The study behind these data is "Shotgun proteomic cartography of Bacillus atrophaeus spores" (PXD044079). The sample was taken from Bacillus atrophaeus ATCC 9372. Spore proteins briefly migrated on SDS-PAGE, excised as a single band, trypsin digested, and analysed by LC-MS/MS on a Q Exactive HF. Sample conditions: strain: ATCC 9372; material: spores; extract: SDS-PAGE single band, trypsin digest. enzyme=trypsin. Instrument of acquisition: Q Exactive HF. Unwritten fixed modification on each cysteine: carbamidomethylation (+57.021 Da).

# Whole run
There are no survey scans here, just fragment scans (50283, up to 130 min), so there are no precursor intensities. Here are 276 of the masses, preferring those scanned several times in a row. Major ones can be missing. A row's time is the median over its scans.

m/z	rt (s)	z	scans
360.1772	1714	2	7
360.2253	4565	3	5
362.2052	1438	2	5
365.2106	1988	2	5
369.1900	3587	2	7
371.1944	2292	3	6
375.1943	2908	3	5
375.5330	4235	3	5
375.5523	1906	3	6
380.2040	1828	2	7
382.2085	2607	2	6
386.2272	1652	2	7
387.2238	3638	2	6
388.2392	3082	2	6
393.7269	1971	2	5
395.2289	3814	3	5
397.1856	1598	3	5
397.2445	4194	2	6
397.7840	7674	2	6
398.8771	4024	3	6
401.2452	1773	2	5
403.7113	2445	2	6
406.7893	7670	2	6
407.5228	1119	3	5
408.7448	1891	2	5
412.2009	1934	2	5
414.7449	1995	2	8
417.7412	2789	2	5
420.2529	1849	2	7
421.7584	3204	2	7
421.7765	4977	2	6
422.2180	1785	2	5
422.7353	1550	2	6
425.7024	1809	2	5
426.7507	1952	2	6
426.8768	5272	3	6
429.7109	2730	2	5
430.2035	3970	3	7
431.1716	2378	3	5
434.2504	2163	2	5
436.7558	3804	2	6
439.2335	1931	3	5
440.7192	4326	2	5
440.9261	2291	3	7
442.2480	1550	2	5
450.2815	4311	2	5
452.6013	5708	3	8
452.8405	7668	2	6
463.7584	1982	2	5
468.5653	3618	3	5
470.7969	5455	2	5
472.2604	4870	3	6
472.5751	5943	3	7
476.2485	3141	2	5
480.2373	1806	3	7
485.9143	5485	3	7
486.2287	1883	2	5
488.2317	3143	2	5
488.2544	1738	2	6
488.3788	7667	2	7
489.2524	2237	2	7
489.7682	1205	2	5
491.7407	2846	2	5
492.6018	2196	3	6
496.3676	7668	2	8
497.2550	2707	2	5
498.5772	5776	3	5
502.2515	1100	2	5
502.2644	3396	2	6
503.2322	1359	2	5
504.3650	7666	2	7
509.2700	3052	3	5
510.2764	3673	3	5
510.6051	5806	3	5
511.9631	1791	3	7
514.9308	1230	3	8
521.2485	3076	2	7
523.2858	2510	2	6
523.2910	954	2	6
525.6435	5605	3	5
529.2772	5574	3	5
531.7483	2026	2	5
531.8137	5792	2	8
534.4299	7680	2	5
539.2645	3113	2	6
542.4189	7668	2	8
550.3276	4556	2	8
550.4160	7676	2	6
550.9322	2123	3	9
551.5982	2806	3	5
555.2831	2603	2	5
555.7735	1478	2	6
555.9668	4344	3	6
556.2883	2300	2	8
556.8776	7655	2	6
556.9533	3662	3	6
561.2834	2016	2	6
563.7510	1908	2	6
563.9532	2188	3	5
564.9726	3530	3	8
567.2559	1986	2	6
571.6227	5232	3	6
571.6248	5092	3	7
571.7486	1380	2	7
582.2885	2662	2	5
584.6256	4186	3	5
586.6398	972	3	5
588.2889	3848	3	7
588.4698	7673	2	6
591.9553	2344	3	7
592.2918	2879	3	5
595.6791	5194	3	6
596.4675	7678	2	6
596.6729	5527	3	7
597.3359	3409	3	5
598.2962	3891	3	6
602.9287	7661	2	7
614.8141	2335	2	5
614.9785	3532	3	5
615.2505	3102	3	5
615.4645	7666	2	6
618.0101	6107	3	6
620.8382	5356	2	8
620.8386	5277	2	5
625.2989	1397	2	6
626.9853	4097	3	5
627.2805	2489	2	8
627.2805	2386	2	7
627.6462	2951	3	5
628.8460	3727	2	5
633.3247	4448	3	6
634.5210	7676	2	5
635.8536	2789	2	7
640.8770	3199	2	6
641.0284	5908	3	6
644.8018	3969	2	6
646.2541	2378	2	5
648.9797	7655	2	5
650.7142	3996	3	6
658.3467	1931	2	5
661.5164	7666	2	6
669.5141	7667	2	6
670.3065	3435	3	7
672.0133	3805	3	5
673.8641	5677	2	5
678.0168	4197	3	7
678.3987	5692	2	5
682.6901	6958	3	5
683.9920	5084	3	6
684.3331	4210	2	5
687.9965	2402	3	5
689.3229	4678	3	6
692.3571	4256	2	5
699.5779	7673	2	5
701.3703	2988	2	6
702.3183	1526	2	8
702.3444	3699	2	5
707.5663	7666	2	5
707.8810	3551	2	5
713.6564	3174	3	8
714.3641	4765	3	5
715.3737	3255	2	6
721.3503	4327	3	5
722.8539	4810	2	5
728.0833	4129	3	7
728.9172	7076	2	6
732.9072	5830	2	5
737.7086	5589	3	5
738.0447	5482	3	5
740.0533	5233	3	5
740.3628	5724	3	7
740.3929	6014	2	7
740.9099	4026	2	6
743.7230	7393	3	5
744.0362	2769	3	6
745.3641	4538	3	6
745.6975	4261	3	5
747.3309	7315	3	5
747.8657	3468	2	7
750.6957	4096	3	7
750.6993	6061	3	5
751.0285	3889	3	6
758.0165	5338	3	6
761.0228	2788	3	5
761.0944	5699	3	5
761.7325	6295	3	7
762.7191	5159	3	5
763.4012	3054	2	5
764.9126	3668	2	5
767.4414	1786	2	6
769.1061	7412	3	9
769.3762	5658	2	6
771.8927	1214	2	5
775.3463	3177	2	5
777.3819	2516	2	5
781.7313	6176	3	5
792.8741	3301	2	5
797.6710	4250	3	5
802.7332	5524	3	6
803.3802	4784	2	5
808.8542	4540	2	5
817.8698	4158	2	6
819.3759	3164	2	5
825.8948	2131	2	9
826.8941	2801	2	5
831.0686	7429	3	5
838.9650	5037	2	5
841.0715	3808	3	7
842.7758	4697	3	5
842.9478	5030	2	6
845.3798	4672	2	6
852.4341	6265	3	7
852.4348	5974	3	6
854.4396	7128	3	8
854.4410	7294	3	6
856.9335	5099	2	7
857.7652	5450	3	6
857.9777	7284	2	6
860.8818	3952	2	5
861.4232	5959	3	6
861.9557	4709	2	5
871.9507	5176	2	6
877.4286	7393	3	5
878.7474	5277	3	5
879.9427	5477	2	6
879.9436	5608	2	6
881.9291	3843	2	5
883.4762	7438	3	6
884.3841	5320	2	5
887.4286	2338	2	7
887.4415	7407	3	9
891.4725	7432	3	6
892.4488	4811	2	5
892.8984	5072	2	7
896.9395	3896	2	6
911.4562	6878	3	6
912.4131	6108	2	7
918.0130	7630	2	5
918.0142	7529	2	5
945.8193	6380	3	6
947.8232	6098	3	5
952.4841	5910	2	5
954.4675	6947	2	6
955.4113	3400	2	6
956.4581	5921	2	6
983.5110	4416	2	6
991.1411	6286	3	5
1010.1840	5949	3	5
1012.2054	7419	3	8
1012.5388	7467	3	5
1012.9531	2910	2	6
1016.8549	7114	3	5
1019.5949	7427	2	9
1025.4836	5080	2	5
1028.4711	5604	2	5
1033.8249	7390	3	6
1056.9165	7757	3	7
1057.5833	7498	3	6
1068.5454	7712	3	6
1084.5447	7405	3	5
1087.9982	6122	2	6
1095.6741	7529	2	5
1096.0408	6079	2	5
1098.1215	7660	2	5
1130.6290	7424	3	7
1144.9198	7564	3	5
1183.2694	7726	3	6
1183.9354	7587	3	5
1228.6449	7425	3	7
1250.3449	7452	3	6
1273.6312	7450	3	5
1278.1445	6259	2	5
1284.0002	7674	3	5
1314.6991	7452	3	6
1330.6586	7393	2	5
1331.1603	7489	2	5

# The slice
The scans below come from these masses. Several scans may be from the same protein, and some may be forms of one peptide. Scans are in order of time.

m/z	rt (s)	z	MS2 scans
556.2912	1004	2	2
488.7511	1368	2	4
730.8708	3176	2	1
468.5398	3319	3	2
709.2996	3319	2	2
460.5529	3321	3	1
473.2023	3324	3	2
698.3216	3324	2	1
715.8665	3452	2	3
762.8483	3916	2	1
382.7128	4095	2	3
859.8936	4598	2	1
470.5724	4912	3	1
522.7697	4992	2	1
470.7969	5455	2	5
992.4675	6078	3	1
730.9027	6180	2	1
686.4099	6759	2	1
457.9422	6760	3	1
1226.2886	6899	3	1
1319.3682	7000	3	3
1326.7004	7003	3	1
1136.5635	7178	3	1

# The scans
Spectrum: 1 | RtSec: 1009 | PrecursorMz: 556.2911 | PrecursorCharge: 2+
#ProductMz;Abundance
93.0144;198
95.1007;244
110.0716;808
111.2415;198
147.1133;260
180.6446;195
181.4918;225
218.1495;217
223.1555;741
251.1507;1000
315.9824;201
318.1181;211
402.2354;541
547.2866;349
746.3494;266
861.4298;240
Peptide: HLQTETPSAK 90%
Source protein: non-specific serine/threonine protein kinase (BATR1942_05680, A0ABM5LW62)
Assignments: immonium H 110.07, y1 147.11, y2 218.15, a2 223.16, b2 251.15, y4 402.24, parent-H2O^2 547.29, y8 861.43

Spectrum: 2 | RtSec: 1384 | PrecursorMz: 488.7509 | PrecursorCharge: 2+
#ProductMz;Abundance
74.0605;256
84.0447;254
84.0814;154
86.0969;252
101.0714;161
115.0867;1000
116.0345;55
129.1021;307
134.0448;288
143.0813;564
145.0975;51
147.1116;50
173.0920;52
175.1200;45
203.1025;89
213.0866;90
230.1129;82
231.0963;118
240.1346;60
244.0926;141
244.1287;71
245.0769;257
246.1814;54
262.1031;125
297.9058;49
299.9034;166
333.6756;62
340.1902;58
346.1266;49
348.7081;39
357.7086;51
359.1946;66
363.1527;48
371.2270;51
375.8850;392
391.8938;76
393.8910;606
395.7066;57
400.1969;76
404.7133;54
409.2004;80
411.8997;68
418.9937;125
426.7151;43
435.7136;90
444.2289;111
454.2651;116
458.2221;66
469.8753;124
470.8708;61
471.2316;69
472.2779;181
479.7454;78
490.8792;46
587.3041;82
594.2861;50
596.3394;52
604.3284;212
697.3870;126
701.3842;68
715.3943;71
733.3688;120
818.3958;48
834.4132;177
Peptide: AATEKLTQD 99%
Source protein: Iron hydroxamate-binding lipoprotein (BATR1942_19455, A0ABM5M3R6)
Assignments: immonium T 74.06, immonium E-H2O 84.04, immonium K-NH3 84.08, immonium L/I 86.10, immonium Q 101.07, a2 115.09, y1-H2O 116.03, y1 134.04, b2 143.08, int. AT-CO 145.10, int. AT 173.09, int. TE-CO 203.10, int. TE-H2O 213.09, int. TQ 230.11, int. TE 231.10, y2-H2O 244.09, b3 244.13, y2-NH3 245.08, y2 262.10, y3-NH3 346.13, int. TEK 359.19, y3 363.15, int. EKL 371.23, y7-NH3^2 409.20, y8-H2O^2 444.23, y4-H2O 458.22, int. TEKL 472.28, parent-H2O^2 479.75, y5-NH3 587.30, b6-H2O 596.34, y5 604.33, b7-H2O 697.39, b7 715.39, y6 733.37, y7 834.41

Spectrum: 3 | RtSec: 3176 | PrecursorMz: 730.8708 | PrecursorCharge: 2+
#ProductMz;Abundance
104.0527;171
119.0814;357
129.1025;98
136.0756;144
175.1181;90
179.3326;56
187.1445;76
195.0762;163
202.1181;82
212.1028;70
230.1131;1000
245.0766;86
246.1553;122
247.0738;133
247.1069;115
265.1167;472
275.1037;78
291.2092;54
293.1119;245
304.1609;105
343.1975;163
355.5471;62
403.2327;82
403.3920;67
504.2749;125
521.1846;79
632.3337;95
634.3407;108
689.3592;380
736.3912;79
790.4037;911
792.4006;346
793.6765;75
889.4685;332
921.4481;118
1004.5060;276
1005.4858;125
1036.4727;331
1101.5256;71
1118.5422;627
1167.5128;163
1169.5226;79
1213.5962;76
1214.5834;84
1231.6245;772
Peptide: TQLNDVTGQTVER 99%
Source protein: non-specific serine/threonine protein kinase (BATR1942_05680, A0ABM5LW62)
Assignments: y1 175.12, a2 202.12, b2-H2O 212.10, b2 230.11, y2 304.16, b3 343.20, y3 403.23, y4 504.27, y5 632.33, y6 689.36, y7 790.40, y8 889.47, y9 1004.51, y10-NH3 1101.53, y10 1118.54, y11-NH3 1214.58, y11 1231.62
Likely interfering peptide: EYMDEGTSGTLEK (2+, m/z 730.32): b2 293.11, y6 634.34, y9 921.45, y10 1036.47, y11 1167.51

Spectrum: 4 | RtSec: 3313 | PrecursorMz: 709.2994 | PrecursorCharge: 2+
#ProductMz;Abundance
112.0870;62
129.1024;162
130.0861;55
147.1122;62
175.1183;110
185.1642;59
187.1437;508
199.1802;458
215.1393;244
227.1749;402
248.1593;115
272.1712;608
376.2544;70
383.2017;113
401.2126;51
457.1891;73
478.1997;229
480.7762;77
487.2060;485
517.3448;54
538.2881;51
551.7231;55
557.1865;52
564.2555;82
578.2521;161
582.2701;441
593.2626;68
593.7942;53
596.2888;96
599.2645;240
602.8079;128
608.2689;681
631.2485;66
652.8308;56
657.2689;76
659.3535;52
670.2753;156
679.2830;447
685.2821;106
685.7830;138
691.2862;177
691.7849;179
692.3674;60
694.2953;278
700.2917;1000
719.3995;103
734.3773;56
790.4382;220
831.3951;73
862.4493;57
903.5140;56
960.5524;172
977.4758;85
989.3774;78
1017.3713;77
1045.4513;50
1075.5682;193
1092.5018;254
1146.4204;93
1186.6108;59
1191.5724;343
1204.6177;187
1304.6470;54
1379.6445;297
Peptide: not identified

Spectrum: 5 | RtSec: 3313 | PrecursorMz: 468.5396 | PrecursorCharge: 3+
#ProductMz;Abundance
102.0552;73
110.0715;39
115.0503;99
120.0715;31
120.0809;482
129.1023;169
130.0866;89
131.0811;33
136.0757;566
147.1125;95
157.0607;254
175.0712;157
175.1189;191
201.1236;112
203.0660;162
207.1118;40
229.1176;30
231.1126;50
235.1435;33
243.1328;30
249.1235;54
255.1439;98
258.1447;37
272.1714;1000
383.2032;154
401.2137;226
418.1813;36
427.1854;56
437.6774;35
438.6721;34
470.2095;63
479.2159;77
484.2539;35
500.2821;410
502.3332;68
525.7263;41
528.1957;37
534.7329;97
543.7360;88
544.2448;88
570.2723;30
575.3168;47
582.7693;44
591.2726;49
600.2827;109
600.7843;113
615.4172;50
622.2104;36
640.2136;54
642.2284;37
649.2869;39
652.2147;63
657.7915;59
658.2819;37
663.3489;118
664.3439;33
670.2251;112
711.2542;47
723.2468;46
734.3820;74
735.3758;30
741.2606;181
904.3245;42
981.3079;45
Peptide: SDIESNAYVEPR, carrying an aluminium ion in place of three protons (+23.958 Da) at an undetermined site 90%
Source protein: Spore peptidoglycan hydrolase (BATR1942_18690, A0ABN3ZFU9)
Assignments: immonium E 102.06, immonium Y 136.08, a2 175.07, y1 175.12, int. DI-CO 201.12, b2 203.07, int. DI 229.12, y2-NH3 255.14, y2 272.17, y3-H2O 383.20, y3 401.21, y4 500.28, a6 642.23, b6-H2O 652.21, y5 663.35, b6 670.23, b7-H2O 723.25, y6 734.38, b7 741.26, b8 904.32

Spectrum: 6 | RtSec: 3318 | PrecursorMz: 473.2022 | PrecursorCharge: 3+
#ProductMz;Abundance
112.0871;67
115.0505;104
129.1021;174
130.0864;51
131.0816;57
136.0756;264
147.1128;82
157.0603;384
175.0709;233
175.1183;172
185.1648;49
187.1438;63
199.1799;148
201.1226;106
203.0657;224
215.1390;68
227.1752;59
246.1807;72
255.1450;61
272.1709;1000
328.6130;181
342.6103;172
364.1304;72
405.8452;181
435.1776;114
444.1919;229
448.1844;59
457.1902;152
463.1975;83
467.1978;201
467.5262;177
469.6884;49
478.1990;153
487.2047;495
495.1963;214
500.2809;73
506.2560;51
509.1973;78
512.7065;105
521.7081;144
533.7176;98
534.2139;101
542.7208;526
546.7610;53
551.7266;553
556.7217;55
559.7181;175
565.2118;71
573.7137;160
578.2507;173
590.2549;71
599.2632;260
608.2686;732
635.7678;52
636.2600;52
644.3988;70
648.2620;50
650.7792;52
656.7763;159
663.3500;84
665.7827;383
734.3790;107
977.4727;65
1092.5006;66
Relative to scan 5, this peptide measures about 13.99 Da heavier. Recurring here: scan 5's b2, y1, y2, y4, y5 and y6.
Peptide: SDIESNAYVEPR and a calcium ion in place of two protons (+37.947 Da), position not fixed by the fragments 90%
Source protein: Spore peptidoglycan hydrolase (BATR1942_18690, A0ABN3ZFU9)
Assignments: immonium R-NH3 112.09, immonium Y 136.08, a2 175.07, y1 175.12, b2 203.07, y2-NH3 255.15, y2 272.17, y10^3 405.85, y11^3 444.19, parent-H2O^3 467.20, parent-NH3^3 467.53, y4 500.28, y9-H2O^2 542.72, y9^2 551.73, y10-H2O^2 599.26, y10^2 608.27, y11-H2O^2 656.78, y5 663.35, y11^2 665.78, y6 734.38

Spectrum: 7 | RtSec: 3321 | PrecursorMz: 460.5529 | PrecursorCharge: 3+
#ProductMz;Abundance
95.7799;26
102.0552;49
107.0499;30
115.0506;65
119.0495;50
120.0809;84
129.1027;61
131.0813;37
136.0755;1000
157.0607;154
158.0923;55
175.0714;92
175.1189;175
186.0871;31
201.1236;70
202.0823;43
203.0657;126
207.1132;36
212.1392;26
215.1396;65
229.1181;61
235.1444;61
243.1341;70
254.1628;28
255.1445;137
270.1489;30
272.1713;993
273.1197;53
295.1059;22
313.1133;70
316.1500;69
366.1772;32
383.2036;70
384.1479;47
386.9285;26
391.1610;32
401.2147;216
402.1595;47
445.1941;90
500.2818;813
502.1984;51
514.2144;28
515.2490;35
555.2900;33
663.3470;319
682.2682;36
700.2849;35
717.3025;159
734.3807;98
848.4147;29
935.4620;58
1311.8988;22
Compared with scan 5, the neutral mass is about 23.96 Da lighter. The peaks in common include scan 5's b2, y1, y2, y3, y4, y5 and y6. Moved by the same mass: that scan's b7 to 717.30.
Peptide: SDIESNAYVEPR 99%
Source protein: Spore peptidoglycan hydrolase (BATR1942_18690, A0ABN3ZFU9)
Assignments: immonium E 102.06, immonium Y 136.08, y1-NH3 158.09, a2 175.07, y1 175.12, int. NA 186.09, int. DI-CO 201.12, int. SN 202.08, b2 203.07, int. IE-CO 215.14, int. DI 229.12, int. IE 243.13, y2-H2O 254.16, y2-NH3 255.14, y2 272.17, int. SNA 273.12, b3 316.15, y3-H2O 383.20, y3 401.21, int. ESNA 402.16, b4 445.19, y4 500.28, b5-H2O 514.21, y5 663.35, b7-NH3 700.28, b7 717.30, y6 734.38, y7 848.41, y8 935.46

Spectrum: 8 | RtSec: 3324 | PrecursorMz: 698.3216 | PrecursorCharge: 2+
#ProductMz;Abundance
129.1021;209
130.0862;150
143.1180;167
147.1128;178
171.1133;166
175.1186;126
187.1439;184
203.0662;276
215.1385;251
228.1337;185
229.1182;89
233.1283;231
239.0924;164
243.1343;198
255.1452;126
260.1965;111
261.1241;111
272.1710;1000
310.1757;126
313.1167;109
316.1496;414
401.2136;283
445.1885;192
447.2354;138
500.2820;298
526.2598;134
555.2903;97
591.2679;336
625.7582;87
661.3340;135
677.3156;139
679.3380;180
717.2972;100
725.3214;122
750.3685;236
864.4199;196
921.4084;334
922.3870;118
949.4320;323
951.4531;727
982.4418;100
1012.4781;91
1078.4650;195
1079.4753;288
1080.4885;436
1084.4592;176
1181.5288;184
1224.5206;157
Peptide: no peptide assigned

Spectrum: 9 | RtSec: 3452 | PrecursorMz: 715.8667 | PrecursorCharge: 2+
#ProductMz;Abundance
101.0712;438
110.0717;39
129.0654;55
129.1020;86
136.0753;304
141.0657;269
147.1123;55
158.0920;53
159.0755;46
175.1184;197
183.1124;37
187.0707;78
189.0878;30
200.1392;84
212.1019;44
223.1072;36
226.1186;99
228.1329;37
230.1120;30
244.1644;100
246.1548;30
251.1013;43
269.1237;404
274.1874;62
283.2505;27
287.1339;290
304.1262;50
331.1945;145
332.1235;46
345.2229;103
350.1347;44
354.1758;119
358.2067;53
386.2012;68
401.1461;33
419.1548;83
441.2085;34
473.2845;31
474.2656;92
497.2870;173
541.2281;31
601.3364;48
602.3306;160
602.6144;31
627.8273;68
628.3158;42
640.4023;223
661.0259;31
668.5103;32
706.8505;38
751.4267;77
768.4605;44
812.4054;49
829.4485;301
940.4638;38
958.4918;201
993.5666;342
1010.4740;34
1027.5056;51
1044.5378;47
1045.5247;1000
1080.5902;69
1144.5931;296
Peptide: GTQVSENLQQ(+0.98)AVR 60%; else GTQVSEN(+0.98)LQQAVR 20%; else GTQVSENLQ(+0.98)QAVR 15%
Source protein: Spore peptidoglycan hydrolase (BATR1942_18690, A0ABN3ZFU9)
Assignments (first sequence): immonium Q 101.07, b2-H2O 141.07, y1-NH3 158.09, b2 159.08, y1 175.12, int. QV-CO 200.14, int. TQ-H2O 212.10, int. QV 228.13, int. TQ 230.11, b3-H2O 269.12, y2 274.19, b3 287.13, y3 345.22, y6^2 358.21, b4 386.20, y4 474.27, y11-H2O^2 627.83, y11-NH3^2 628.32, parent-H2O^2 706.85, y7 829.45, y8 958.49, y9-H2O 1027.51, y9 1045.52, y10 1144.59

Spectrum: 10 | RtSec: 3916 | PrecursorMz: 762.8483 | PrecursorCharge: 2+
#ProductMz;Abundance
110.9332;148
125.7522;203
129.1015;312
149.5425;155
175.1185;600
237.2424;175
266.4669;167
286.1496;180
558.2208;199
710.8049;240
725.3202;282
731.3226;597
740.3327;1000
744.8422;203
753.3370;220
Peptide: unassigned

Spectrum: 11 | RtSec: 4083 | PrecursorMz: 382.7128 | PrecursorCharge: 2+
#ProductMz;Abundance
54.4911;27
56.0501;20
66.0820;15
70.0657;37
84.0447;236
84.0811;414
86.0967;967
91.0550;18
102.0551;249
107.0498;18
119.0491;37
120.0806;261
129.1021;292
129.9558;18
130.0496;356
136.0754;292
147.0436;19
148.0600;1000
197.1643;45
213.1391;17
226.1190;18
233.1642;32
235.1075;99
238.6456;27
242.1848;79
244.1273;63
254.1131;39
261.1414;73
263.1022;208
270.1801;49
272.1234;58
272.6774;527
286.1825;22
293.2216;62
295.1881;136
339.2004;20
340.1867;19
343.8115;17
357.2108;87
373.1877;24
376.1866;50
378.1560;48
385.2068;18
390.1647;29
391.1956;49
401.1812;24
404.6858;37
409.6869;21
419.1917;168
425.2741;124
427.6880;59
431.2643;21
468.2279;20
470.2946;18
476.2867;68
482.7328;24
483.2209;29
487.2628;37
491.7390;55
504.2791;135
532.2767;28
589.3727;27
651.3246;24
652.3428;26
Peptide: unassigned

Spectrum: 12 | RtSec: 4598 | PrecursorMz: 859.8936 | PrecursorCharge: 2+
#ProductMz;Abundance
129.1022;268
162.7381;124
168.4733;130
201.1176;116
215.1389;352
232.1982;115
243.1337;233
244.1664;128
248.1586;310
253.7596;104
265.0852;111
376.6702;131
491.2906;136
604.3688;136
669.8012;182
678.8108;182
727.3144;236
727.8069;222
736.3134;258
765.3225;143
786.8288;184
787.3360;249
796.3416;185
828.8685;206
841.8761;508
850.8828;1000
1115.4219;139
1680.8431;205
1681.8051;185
Peptide: EIIADYEQDLKDTK, carrying a calcium ion in place of two protons (+37.947 Da) at an undetermined site 40%; else anything else 60%
Source protein: Iron hydroxamate-binding lipoprotein (BATR1942_19455, A0ABM5M3R6), if the peptide is right
Assignments: y1-H2O 129.10, a2 215.14, b2 243.13, y2 248.16, y4 491.29, y5 604.37, b11-H2O^2 669.80, b11^2 678.81, b12-H2O^2 727.31, b12-NH3^2 727.81, b12^2 736.31, b13^2 786.83, b13^2 13C 787.34, parent-H2O^2 850.88, b9 1115.42

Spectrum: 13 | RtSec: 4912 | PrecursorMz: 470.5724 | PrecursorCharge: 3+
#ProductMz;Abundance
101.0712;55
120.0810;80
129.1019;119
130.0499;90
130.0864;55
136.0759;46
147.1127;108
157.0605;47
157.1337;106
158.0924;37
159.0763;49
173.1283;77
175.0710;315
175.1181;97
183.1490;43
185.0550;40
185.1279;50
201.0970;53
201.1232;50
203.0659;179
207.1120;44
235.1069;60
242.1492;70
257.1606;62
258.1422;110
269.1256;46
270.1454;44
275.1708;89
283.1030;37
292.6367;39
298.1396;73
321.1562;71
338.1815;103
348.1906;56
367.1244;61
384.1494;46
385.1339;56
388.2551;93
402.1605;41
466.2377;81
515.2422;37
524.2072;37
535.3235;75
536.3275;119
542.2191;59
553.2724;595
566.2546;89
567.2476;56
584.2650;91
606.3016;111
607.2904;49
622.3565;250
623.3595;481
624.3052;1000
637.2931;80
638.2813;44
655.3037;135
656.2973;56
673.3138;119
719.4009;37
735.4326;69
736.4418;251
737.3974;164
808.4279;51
Peptide: QGDTLSAIASQYR 99%
Source protein: Spore peptidoglycan hydrolase (BATR1942_18690, A0ABN3ZFU9)
Assignments: a1 101.07, immonium Y 136.08, int. AI-CO 157.13, a2 158.09, int. SA 159.08, int. LS-CO 173.13, y1 175.12, int. AI 185.13, int. LS 201.12, b3-H2O 283.10, y2-NH3 321.16, y2 338.18, b4-H2O 384.15, b4-NH3 385.13, b4 402.16, y3 466.24, b5 515.24, y4 553.27, b6-H2O 584.27, y5-H2O 606.30, y5-NH3 607.29, y5 624.31, b7-H2O 655.30, b7 673.31, y6 737.40, y7 808.43
Likely interfering peptide: DSLSFLQK (2+, m/z 469.25): y1 147.11, b2 203.07, y2 275.17, y3 388.26, y4 535.32, y5 622.36, y6 735.43

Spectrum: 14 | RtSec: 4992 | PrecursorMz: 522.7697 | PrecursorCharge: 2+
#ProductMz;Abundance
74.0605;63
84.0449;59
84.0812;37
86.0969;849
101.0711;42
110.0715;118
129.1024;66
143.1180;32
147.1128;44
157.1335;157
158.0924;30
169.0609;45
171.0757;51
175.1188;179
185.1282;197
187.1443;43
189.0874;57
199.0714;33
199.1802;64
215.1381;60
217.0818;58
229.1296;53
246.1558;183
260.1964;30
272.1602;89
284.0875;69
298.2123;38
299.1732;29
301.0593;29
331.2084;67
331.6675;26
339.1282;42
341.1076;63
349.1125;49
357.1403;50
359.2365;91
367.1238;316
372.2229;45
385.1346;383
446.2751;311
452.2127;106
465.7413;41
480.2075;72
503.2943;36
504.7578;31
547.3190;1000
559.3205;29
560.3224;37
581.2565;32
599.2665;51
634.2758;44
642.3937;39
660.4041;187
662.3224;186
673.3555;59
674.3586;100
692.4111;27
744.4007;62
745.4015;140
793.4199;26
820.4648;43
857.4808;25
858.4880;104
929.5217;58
Peptide: (-17.03)-QGDTLTSIAR 99%
Source protein: Spore peptidoglycan hydrolase (BATR1942_18690, A0ABN3ZFU9)
Assignments: immonium T 74.06, a1 84.04, immonium L/I 86.10, immonium Q 101.07, y1-NH3 158.09, b2 169.06, int. TS-H2O 171.08, y1 175.12, int. TL-CO 187.14, int. TS 189.09, int. DT-H2O 199.07, int. TL 215.14, int. DT 217.08, y2-NH3 229.13, y2 246.16, int. SIA 272.16, b3 284.09, a4 357.14, y3 359.24, b4-H2O 367.12, y7-H2O^2 372.22, b4 385.13, y4 446.28, b5-H2O 480.21, y5 547.32, b6-H2O 581.26, b6 599.27, y6-H2O 642.39, y6 660.40
Likely interfering peptide: IALANLDVGR (2+, m/z 521.31): b2 185.13, b3 298.21, y3 331.21, y5 559.32, y7 744.40, y8 857.48

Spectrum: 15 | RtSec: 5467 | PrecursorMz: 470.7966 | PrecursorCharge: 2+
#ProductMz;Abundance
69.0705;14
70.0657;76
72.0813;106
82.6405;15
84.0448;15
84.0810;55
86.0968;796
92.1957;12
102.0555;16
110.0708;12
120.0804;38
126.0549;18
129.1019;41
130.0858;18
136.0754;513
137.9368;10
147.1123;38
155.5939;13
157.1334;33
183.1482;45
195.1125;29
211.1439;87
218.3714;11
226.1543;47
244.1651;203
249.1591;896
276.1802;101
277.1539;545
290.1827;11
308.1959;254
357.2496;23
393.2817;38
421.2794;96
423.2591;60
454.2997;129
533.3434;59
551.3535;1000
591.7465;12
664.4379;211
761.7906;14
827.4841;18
Peptide: LYIPPLPK 99%
Source protein: Spore peptidoglycan hydrolase (BATR1942_18690, A0ABN3ZFU9)
Assignments: immonium P 70.07, immonium K-NH3 84.08, immonium L/I 86.10, y1-H2O 129.10, y1-NH3 130.09, immonium Y 136.08, y1 147.11, int. IP-CO 183.15, int. PP 195.11, int. IP 211.14, y2-H2O 226.15, y2 244.17, a2 249.16, y5^2 276.18, b2 277.15, int. IPP 308.20, y3 357.25, int. IPPL 421.28, y4 454.30, y5 551.35, y6 664.44

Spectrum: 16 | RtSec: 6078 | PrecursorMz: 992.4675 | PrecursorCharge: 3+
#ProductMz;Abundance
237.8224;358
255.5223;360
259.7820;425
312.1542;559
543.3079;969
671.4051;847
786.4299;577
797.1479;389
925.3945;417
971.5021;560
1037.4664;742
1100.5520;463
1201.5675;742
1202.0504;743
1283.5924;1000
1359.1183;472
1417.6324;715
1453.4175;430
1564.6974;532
Peptide: LSEMNPDHIFVQFSDDENADKPDALK 90%
Source protein: Iron hydroxamate-binding lipoprotein (BATR1942_19455, A0ABM5M3R6)
Assignments: b3-H2O 312.15, y5 543.31, y6 671.41, y7 786.43, y9 971.50, b9 1037.47, y10 1100.55, b11 1283.59, y13 1417.63, y14 1564.70

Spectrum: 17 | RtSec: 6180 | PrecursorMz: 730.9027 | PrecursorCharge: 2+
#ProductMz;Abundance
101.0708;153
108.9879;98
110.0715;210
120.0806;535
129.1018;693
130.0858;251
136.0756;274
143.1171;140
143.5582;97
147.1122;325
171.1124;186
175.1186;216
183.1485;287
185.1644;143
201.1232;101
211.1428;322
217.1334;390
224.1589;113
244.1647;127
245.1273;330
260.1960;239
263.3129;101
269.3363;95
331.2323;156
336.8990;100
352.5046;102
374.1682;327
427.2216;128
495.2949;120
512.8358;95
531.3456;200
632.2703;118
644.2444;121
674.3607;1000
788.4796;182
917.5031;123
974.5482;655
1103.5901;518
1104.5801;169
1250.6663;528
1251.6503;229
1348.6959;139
Peptide: IPFEGESAVSIALK 99%
Source protein: non-specific serine/threonine protein kinase (BATR1942_05680, A0ABM5LW62)
Assignments: immonium F 120.08, y1-H2O 129.10, y1-NH3 130.09, int. AV-CO 143.12, y1 147.11, int. AV 171.11, a2 183.15, int. SI 201.12, b2 211.14, int. PF-CO 217.13, int. PF 245.13, y2 260.20, y3 331.23, int. PFE 374.17, y5 531.35, y13^2 674.36, y8 788.48, y10 974.55, y11 1103.59, y12 1250.67

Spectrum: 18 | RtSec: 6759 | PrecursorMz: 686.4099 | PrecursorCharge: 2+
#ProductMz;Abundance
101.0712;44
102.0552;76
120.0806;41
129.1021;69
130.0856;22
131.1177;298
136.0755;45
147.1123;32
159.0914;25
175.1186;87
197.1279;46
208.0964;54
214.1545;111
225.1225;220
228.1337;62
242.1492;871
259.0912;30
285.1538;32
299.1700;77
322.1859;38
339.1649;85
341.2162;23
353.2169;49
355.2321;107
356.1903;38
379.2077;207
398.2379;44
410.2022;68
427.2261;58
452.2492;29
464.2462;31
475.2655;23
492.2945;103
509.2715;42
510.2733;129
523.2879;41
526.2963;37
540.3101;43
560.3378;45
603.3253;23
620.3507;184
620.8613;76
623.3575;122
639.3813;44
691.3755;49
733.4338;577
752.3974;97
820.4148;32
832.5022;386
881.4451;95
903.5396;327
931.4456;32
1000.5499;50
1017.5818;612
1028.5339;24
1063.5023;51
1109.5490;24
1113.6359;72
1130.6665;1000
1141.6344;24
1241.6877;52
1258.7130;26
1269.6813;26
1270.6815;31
Peptide: IQLNAVLQIGFR 99%
Source protein: Spore peptidoglycan hydrolase (BATR1942_18690, A0ABN3ZFU9)
Assignments: immonium Q 101.07, immonium F 120.08, y1 175.12, a2 214.15, b2-NH3 225.12, int. LN 228.13, b2 242.15, int. NAV 285.15, int. LNA 299.17, y2 322.19, int. VLQ 341.22, b3 355.23, int. QLN 356.19, y3 379.21, int. LNAV 398.24, int. QLNA 427.23, b4-NH3 452.25, y4-NH3 475.27, y4 492.29, b5-NH3 523.29, b5 540.31, y5-NH3 603.33, y5 620.35, b6 639.38, y6 733.43, y7 832.50, y8 903.54, y9-NH3 1000.55, y9 1017.58, y10-NH3 1113.64, y10 1130.67, y11-NH3 1241.69, y11 1258.71

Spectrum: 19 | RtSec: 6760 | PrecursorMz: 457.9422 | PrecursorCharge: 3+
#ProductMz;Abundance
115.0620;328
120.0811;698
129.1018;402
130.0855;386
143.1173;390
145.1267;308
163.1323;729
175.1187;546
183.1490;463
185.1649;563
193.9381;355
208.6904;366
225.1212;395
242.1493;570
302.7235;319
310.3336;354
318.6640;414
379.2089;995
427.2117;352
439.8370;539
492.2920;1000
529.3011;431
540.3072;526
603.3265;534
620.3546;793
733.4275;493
The same neutral mass as scan 18, in a different charge state and at about the same time. The peaks in common include that scan's b2, b5, y1, y3, y4, y5 and y6.
Peptide: IQLNAVLQIGFR 99%
Source protein: Spore peptidoglycan hydrolase (BATR1942_18690, A0ABN3ZFU9)
Assignments: immonium F 120.08, y1 175.12, b2-NH3 225.12, b2 242.15, y3 379.21, y4 492.29, b5 540.31, y5-NH3 603.33, y5 620.35, y6 733.43

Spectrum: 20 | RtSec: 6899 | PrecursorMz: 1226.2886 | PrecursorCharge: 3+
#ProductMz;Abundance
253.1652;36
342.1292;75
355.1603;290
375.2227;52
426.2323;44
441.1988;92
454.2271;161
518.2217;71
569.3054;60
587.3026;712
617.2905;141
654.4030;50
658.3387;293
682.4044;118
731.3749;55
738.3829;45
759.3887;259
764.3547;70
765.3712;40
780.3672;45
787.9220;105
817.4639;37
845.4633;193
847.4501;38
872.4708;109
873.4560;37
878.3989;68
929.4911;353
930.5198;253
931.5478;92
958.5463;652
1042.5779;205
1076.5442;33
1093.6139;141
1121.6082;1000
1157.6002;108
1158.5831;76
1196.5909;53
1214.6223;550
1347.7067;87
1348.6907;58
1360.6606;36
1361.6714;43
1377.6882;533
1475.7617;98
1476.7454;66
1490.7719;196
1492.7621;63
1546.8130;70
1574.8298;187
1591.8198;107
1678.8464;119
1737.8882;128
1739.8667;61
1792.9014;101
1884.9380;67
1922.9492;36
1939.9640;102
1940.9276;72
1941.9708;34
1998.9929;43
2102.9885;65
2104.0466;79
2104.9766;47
Peptide: IRQGNIYIYPEQVYFNSTLYGDLGLTAPDEVK 99%
Source protein: Iron hydroxamate-binding lipoprotein (BATR1942_19455, A0ABM5M3R6)
Assignments: b2-NH3 253.17, int. PDE 342.13, int. PEQ 355.16, y3 375.22, int. PDEV 441.20, int. PEQV 454.23, int. YPEQ 518.22, y5 587.30, int. PEQVY 617.29, a6 654.40, y6 658.34, b6 682.40, b12^2 738.38, y7 759.39, int. PEQVYF 764.35, b13^2 787.92, a7 817.46, b7 845.46, y8 872.47, y9 929.49, b8 958.55, y10 1042.58, a9 1093.61, b9 1121.61, y11 1157.60, y12 1214.62, b11 1347.71, y13-NH3 1360.66, y13-NH3 13C 1361.67, y13 1377.69, b12 1475.76, y14 1490.77, b13 1574.83, y15 1591.82, y16 1678.85, b14 1737.89, y17 1792.90, y18-NH3 1922.95, y18 1939.96, b16 1998.99

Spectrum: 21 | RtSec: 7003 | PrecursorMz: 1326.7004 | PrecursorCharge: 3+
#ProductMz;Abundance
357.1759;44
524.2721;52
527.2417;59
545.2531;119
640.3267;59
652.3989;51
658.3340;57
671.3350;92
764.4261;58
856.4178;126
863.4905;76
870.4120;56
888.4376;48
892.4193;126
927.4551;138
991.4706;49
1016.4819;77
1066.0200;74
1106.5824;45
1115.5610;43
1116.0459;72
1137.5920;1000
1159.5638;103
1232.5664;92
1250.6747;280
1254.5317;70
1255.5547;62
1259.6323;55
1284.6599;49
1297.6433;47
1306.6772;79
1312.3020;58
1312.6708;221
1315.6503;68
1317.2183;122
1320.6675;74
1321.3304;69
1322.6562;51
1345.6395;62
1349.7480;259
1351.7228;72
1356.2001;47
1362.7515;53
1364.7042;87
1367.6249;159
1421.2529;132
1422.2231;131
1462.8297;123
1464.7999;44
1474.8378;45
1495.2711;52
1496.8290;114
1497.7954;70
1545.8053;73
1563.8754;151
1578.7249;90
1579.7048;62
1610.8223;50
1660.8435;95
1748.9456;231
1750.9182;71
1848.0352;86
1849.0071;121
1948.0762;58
Peptide: TTVNEITETNEIPNPDKLVVGQTIVIPIAGQFYDVK with a sodium ion in place of a proton (+21.982 Da); the site is not settled 90%
Source protein: Spore peptidoglycan hydrolase (BATR1942_18690, A0ABN3ZFU9)
Assignments: int. NEI 357.18, y4 524.27, b5-H2O 527.24, b5 545.25, b6-H2O 640.33, int. PDKLVV 652.40, b6 658.33, y5 671.34, y7 856.42, b8-H2O 870.41, b8 888.44, y8 927.46, b18^2 1016.48, b19^2 1066.02, b20^2 1115.56, y10 1137.59, y11 1250.67, b11 1254.53, b24-NH3^2 1306.68, parent-H2O^3 1320.67, y12 1349.75, b25-NH3^2 1356.20, y25^2 1362.75, b25^2 1364.70, b12 1367.62, b26^2 1421.25, y13 1462.83, y28^2 1545.81, y14 1563.88, b14 1578.72, y30^2 1660.84, y16 1748.95, y17 1848.04

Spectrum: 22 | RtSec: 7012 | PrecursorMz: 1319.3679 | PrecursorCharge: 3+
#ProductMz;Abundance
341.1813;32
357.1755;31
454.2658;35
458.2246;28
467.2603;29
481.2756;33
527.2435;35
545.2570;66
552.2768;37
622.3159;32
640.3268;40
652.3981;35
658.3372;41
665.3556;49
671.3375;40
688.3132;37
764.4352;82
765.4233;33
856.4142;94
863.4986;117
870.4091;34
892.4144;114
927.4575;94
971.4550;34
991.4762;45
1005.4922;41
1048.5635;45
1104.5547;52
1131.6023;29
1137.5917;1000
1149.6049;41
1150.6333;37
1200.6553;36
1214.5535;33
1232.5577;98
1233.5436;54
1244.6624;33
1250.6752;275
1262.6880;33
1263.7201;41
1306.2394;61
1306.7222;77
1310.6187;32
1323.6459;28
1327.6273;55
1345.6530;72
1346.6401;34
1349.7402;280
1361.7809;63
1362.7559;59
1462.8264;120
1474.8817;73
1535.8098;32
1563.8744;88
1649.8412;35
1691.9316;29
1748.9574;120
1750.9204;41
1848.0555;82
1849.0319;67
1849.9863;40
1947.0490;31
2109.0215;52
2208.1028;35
Compared with scan 21, this peptide measures about 22.00 Da lighter. The peaks in common include scan 21's y8, y10, y11, y12, y13, y14, y16 and y25^2. Moved by the same mass, divided by the ion's charge: that scan's b11 to 1232.56, b12 to 1345.65, b18^2 to 1005.49, b20^2 to 1104.55.
Peptide: TTVNEITETNEIPNPDKLVVGQTIVIPIAGQFYDVK 90%
Source protein: Spore peptidoglycan hydrolase (BATR1942_18690, A0ABN3ZFU9)
Assignments: int. PDK 341.18, int. NEI 357.18, int. PDKL 454.27, int. NEIT 458.22, int. PIAGQ 467.26, b5-H2O 527.24, b5 545.26, int. PNPDK 552.28, b6-H2O 640.33, int. PDKLVV 652.40, b6 658.34, int. PNPDKL 665.36, y5 671.34, y7 856.41, b8-H2O 870.41, y8 927.46, b9-H2O 971.46, b18^2 1005.49, b20^2 1104.55, y10 1137.59, b11-H2O 1214.55, b11 1232.56, y11 1250.68, y24^2 1306.24, b12-H2O 1327.63, b12 1345.65, y12 1349.74, y25^2 1362.76, y13 1462.83, y14 1563.87, y15 1691.93, y16 1748.96, b20 2208.10

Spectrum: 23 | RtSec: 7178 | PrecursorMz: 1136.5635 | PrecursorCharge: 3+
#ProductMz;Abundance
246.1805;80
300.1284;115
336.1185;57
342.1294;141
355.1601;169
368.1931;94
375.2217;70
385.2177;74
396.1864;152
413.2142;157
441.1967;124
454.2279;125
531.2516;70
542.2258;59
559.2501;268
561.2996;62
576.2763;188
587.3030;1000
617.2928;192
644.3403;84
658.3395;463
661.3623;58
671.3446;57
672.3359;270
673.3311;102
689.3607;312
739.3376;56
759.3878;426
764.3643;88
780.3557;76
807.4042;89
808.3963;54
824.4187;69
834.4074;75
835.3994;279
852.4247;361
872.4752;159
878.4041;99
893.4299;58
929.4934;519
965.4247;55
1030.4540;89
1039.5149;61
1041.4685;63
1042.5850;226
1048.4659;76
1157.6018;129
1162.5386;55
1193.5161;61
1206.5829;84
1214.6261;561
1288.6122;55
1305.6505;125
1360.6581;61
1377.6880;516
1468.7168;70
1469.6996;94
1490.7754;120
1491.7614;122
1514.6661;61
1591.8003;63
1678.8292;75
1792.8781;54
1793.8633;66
Against scan 20, the neutral mass is about 269.18 Da lighter. Shared peaks include that scan's y9, y10, y11, y12, y13, y14, y15 and y17. Moved by the same mass: scan 20's b7 to 576.28 (b5 here), b8 to 689.36 (b6 here), b9 to 852.42 (b7 here), b12 to 1206.58 (b10 here), b13 to 1305.65 (b11 here).
Peptide: QGNIYIYPEQVYFNSTLYGDLGLTAPDEVK 99%
Source protein: Iron hydroxamate-binding lipoprotein (BATR1942_19455, A0ABM5M3R6)
Assignments: y2 246.18, b3 300.13, int. YGD 336.12, int. PDE 342.13, int. PEQ 355.16, y3 375.22, a4 385.22, b4-NH3 396.19, b4 413.21, int. PDEV 441.20, int. PEQV 454.23, b5-NH3 559.25, b5 576.28, y5 587.30, int. PEQVY 617.29, y6 658.34, a6 661.36, b6-H2O 671.34, b6-NH3 672.34, b6 689.36, y7 759.39, int. PEQVYF 764.36, b7-H2O 834.41, b7-NH3 835.40, b7 852.42, y8 872.48, y9 929.49, y10 1042.59, y11 1157.60, b10 1206.58, y12 1214.63, b11-NH3 1288.61, b11 1305.65, y13-NH3 1360.66, y13 1377.69, b12 1468.72, y14 1490.78, y15 1591.80, y17 1792.88

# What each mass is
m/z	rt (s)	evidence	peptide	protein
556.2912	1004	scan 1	HLQTETPSAK	non-specific serine/threonine protein kinase (A0ABM5LW62)
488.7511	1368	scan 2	AATEKLTQD	Iron hydroxamate-binding lipoprotein (A0ABM5M3R6)
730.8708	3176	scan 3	TQLNDVTGQTVER	non-specific serine/threonine protein kinase (A0ABM5LW62)
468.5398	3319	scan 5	SDIESNAYVEPR + an aluminium ion in place of three protons (+23.958 Da) (site open)	Spore peptidoglycan hydrolase (A0ABN3ZFU9)
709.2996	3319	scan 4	no label	-
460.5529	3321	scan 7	SDIESNAYVEPR	Spore peptidoglycan hydrolase (A0ABN3ZFU9)
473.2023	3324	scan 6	SDIESNAYVEPR and a calcium ion in place of two protons (+37.947 Da), position not fixed by the fragments	Spore peptidoglycan hydrolase (A0ABN3ZFU9)
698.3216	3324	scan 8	no label	-
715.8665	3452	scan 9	GTQVSENLQQ(+0.98)AVR (site uncertain)	Spore peptidoglycan hydrolase (A0ABN3ZFU9)
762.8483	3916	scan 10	no label	-
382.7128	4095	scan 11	no label	-
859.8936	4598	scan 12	EIIADYEQDLKDTK with a calcium ion in place of two protons (+37.947 Da); the site is not settled (only a guess)	Iron hydroxamate-binding lipoprotein (A0ABM5M3R6), if the peptide is right
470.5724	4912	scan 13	QGDTLSAIASQYR	Spore peptidoglycan hydrolase (A0ABN3ZFU9)
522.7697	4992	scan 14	(-17.03)-QGDTLTSIAR	Spore peptidoglycan hydrolase (A0ABN3ZFU9)
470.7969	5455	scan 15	LYIPPLPK	Spore peptidoglycan hydrolase (A0ABN3ZFU9)
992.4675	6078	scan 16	LSEMNPDHIFVQFSDDENADKPDALK	Iron hydroxamate-binding lipoprotein (A0ABM5M3R6)
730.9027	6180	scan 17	IPFEGESAVSIALK	non-specific serine/threonine protein kinase (A0ABM5LW62)
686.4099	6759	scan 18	IQLNAVLQIGFR	Spore peptidoglycan hydrolase (A0ABN3ZFU9)
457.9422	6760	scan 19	IQLNAVLQIGFR	Spore peptidoglycan hydrolase (A0ABN3ZFU9)
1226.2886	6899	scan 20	IRQGNIYIYPEQVYFNSTLYGDLGLTAPDEVK	Iron hydroxamate-binding lipoprotein (A0ABM5M3R6)
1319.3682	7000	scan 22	TTVNEITETNEIPNPDKLVVGQTIVIPIAGQFYDVK	Spore peptidoglycan hydrolase (A0ABN3ZFU9)
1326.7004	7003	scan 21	TTVNEITETNEIPNPDKLVVGQTIVIPIAGQFYDVK with a sodium ion in place of a proton (+21.982 Da); the site is not settled	Spore peptidoglycan hydrolase (A0ABN3ZFU9)
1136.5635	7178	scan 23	QGNIYIYPEQVYFNSTLYGDLGLTAPDEVK	Iron hydroxamate-binding lipoprotein (A0ABM5M3R6)

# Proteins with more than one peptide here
- Scans 1, 3 and 17: 3 peptides of non-specific serine/threonine protein kinase (BATR1942_05680, A0ABM5LW62). These scans cover residues 208-231 and 427-439 of its 646 residues.
- Scans 2, 16, 20 and 23: 4 peptides of Iron hydroxamate-binding lipoprotein (BATR1942_19455, A0ABM5M3R6). These scans cover residues 198-229, 242-267 and 309-317 of its 317 residues. Scan 12 may belong here too.
- Scans 5, 6, 7, 9, 13, 14, 15, 18, 19, 21 and 22: 7 peptides of Spore peptidoglycan hydrolase (BATR1942_18690, A0ABN3ZFU9). These scans cover residues 3-61 and 76-120 of its 426 residues.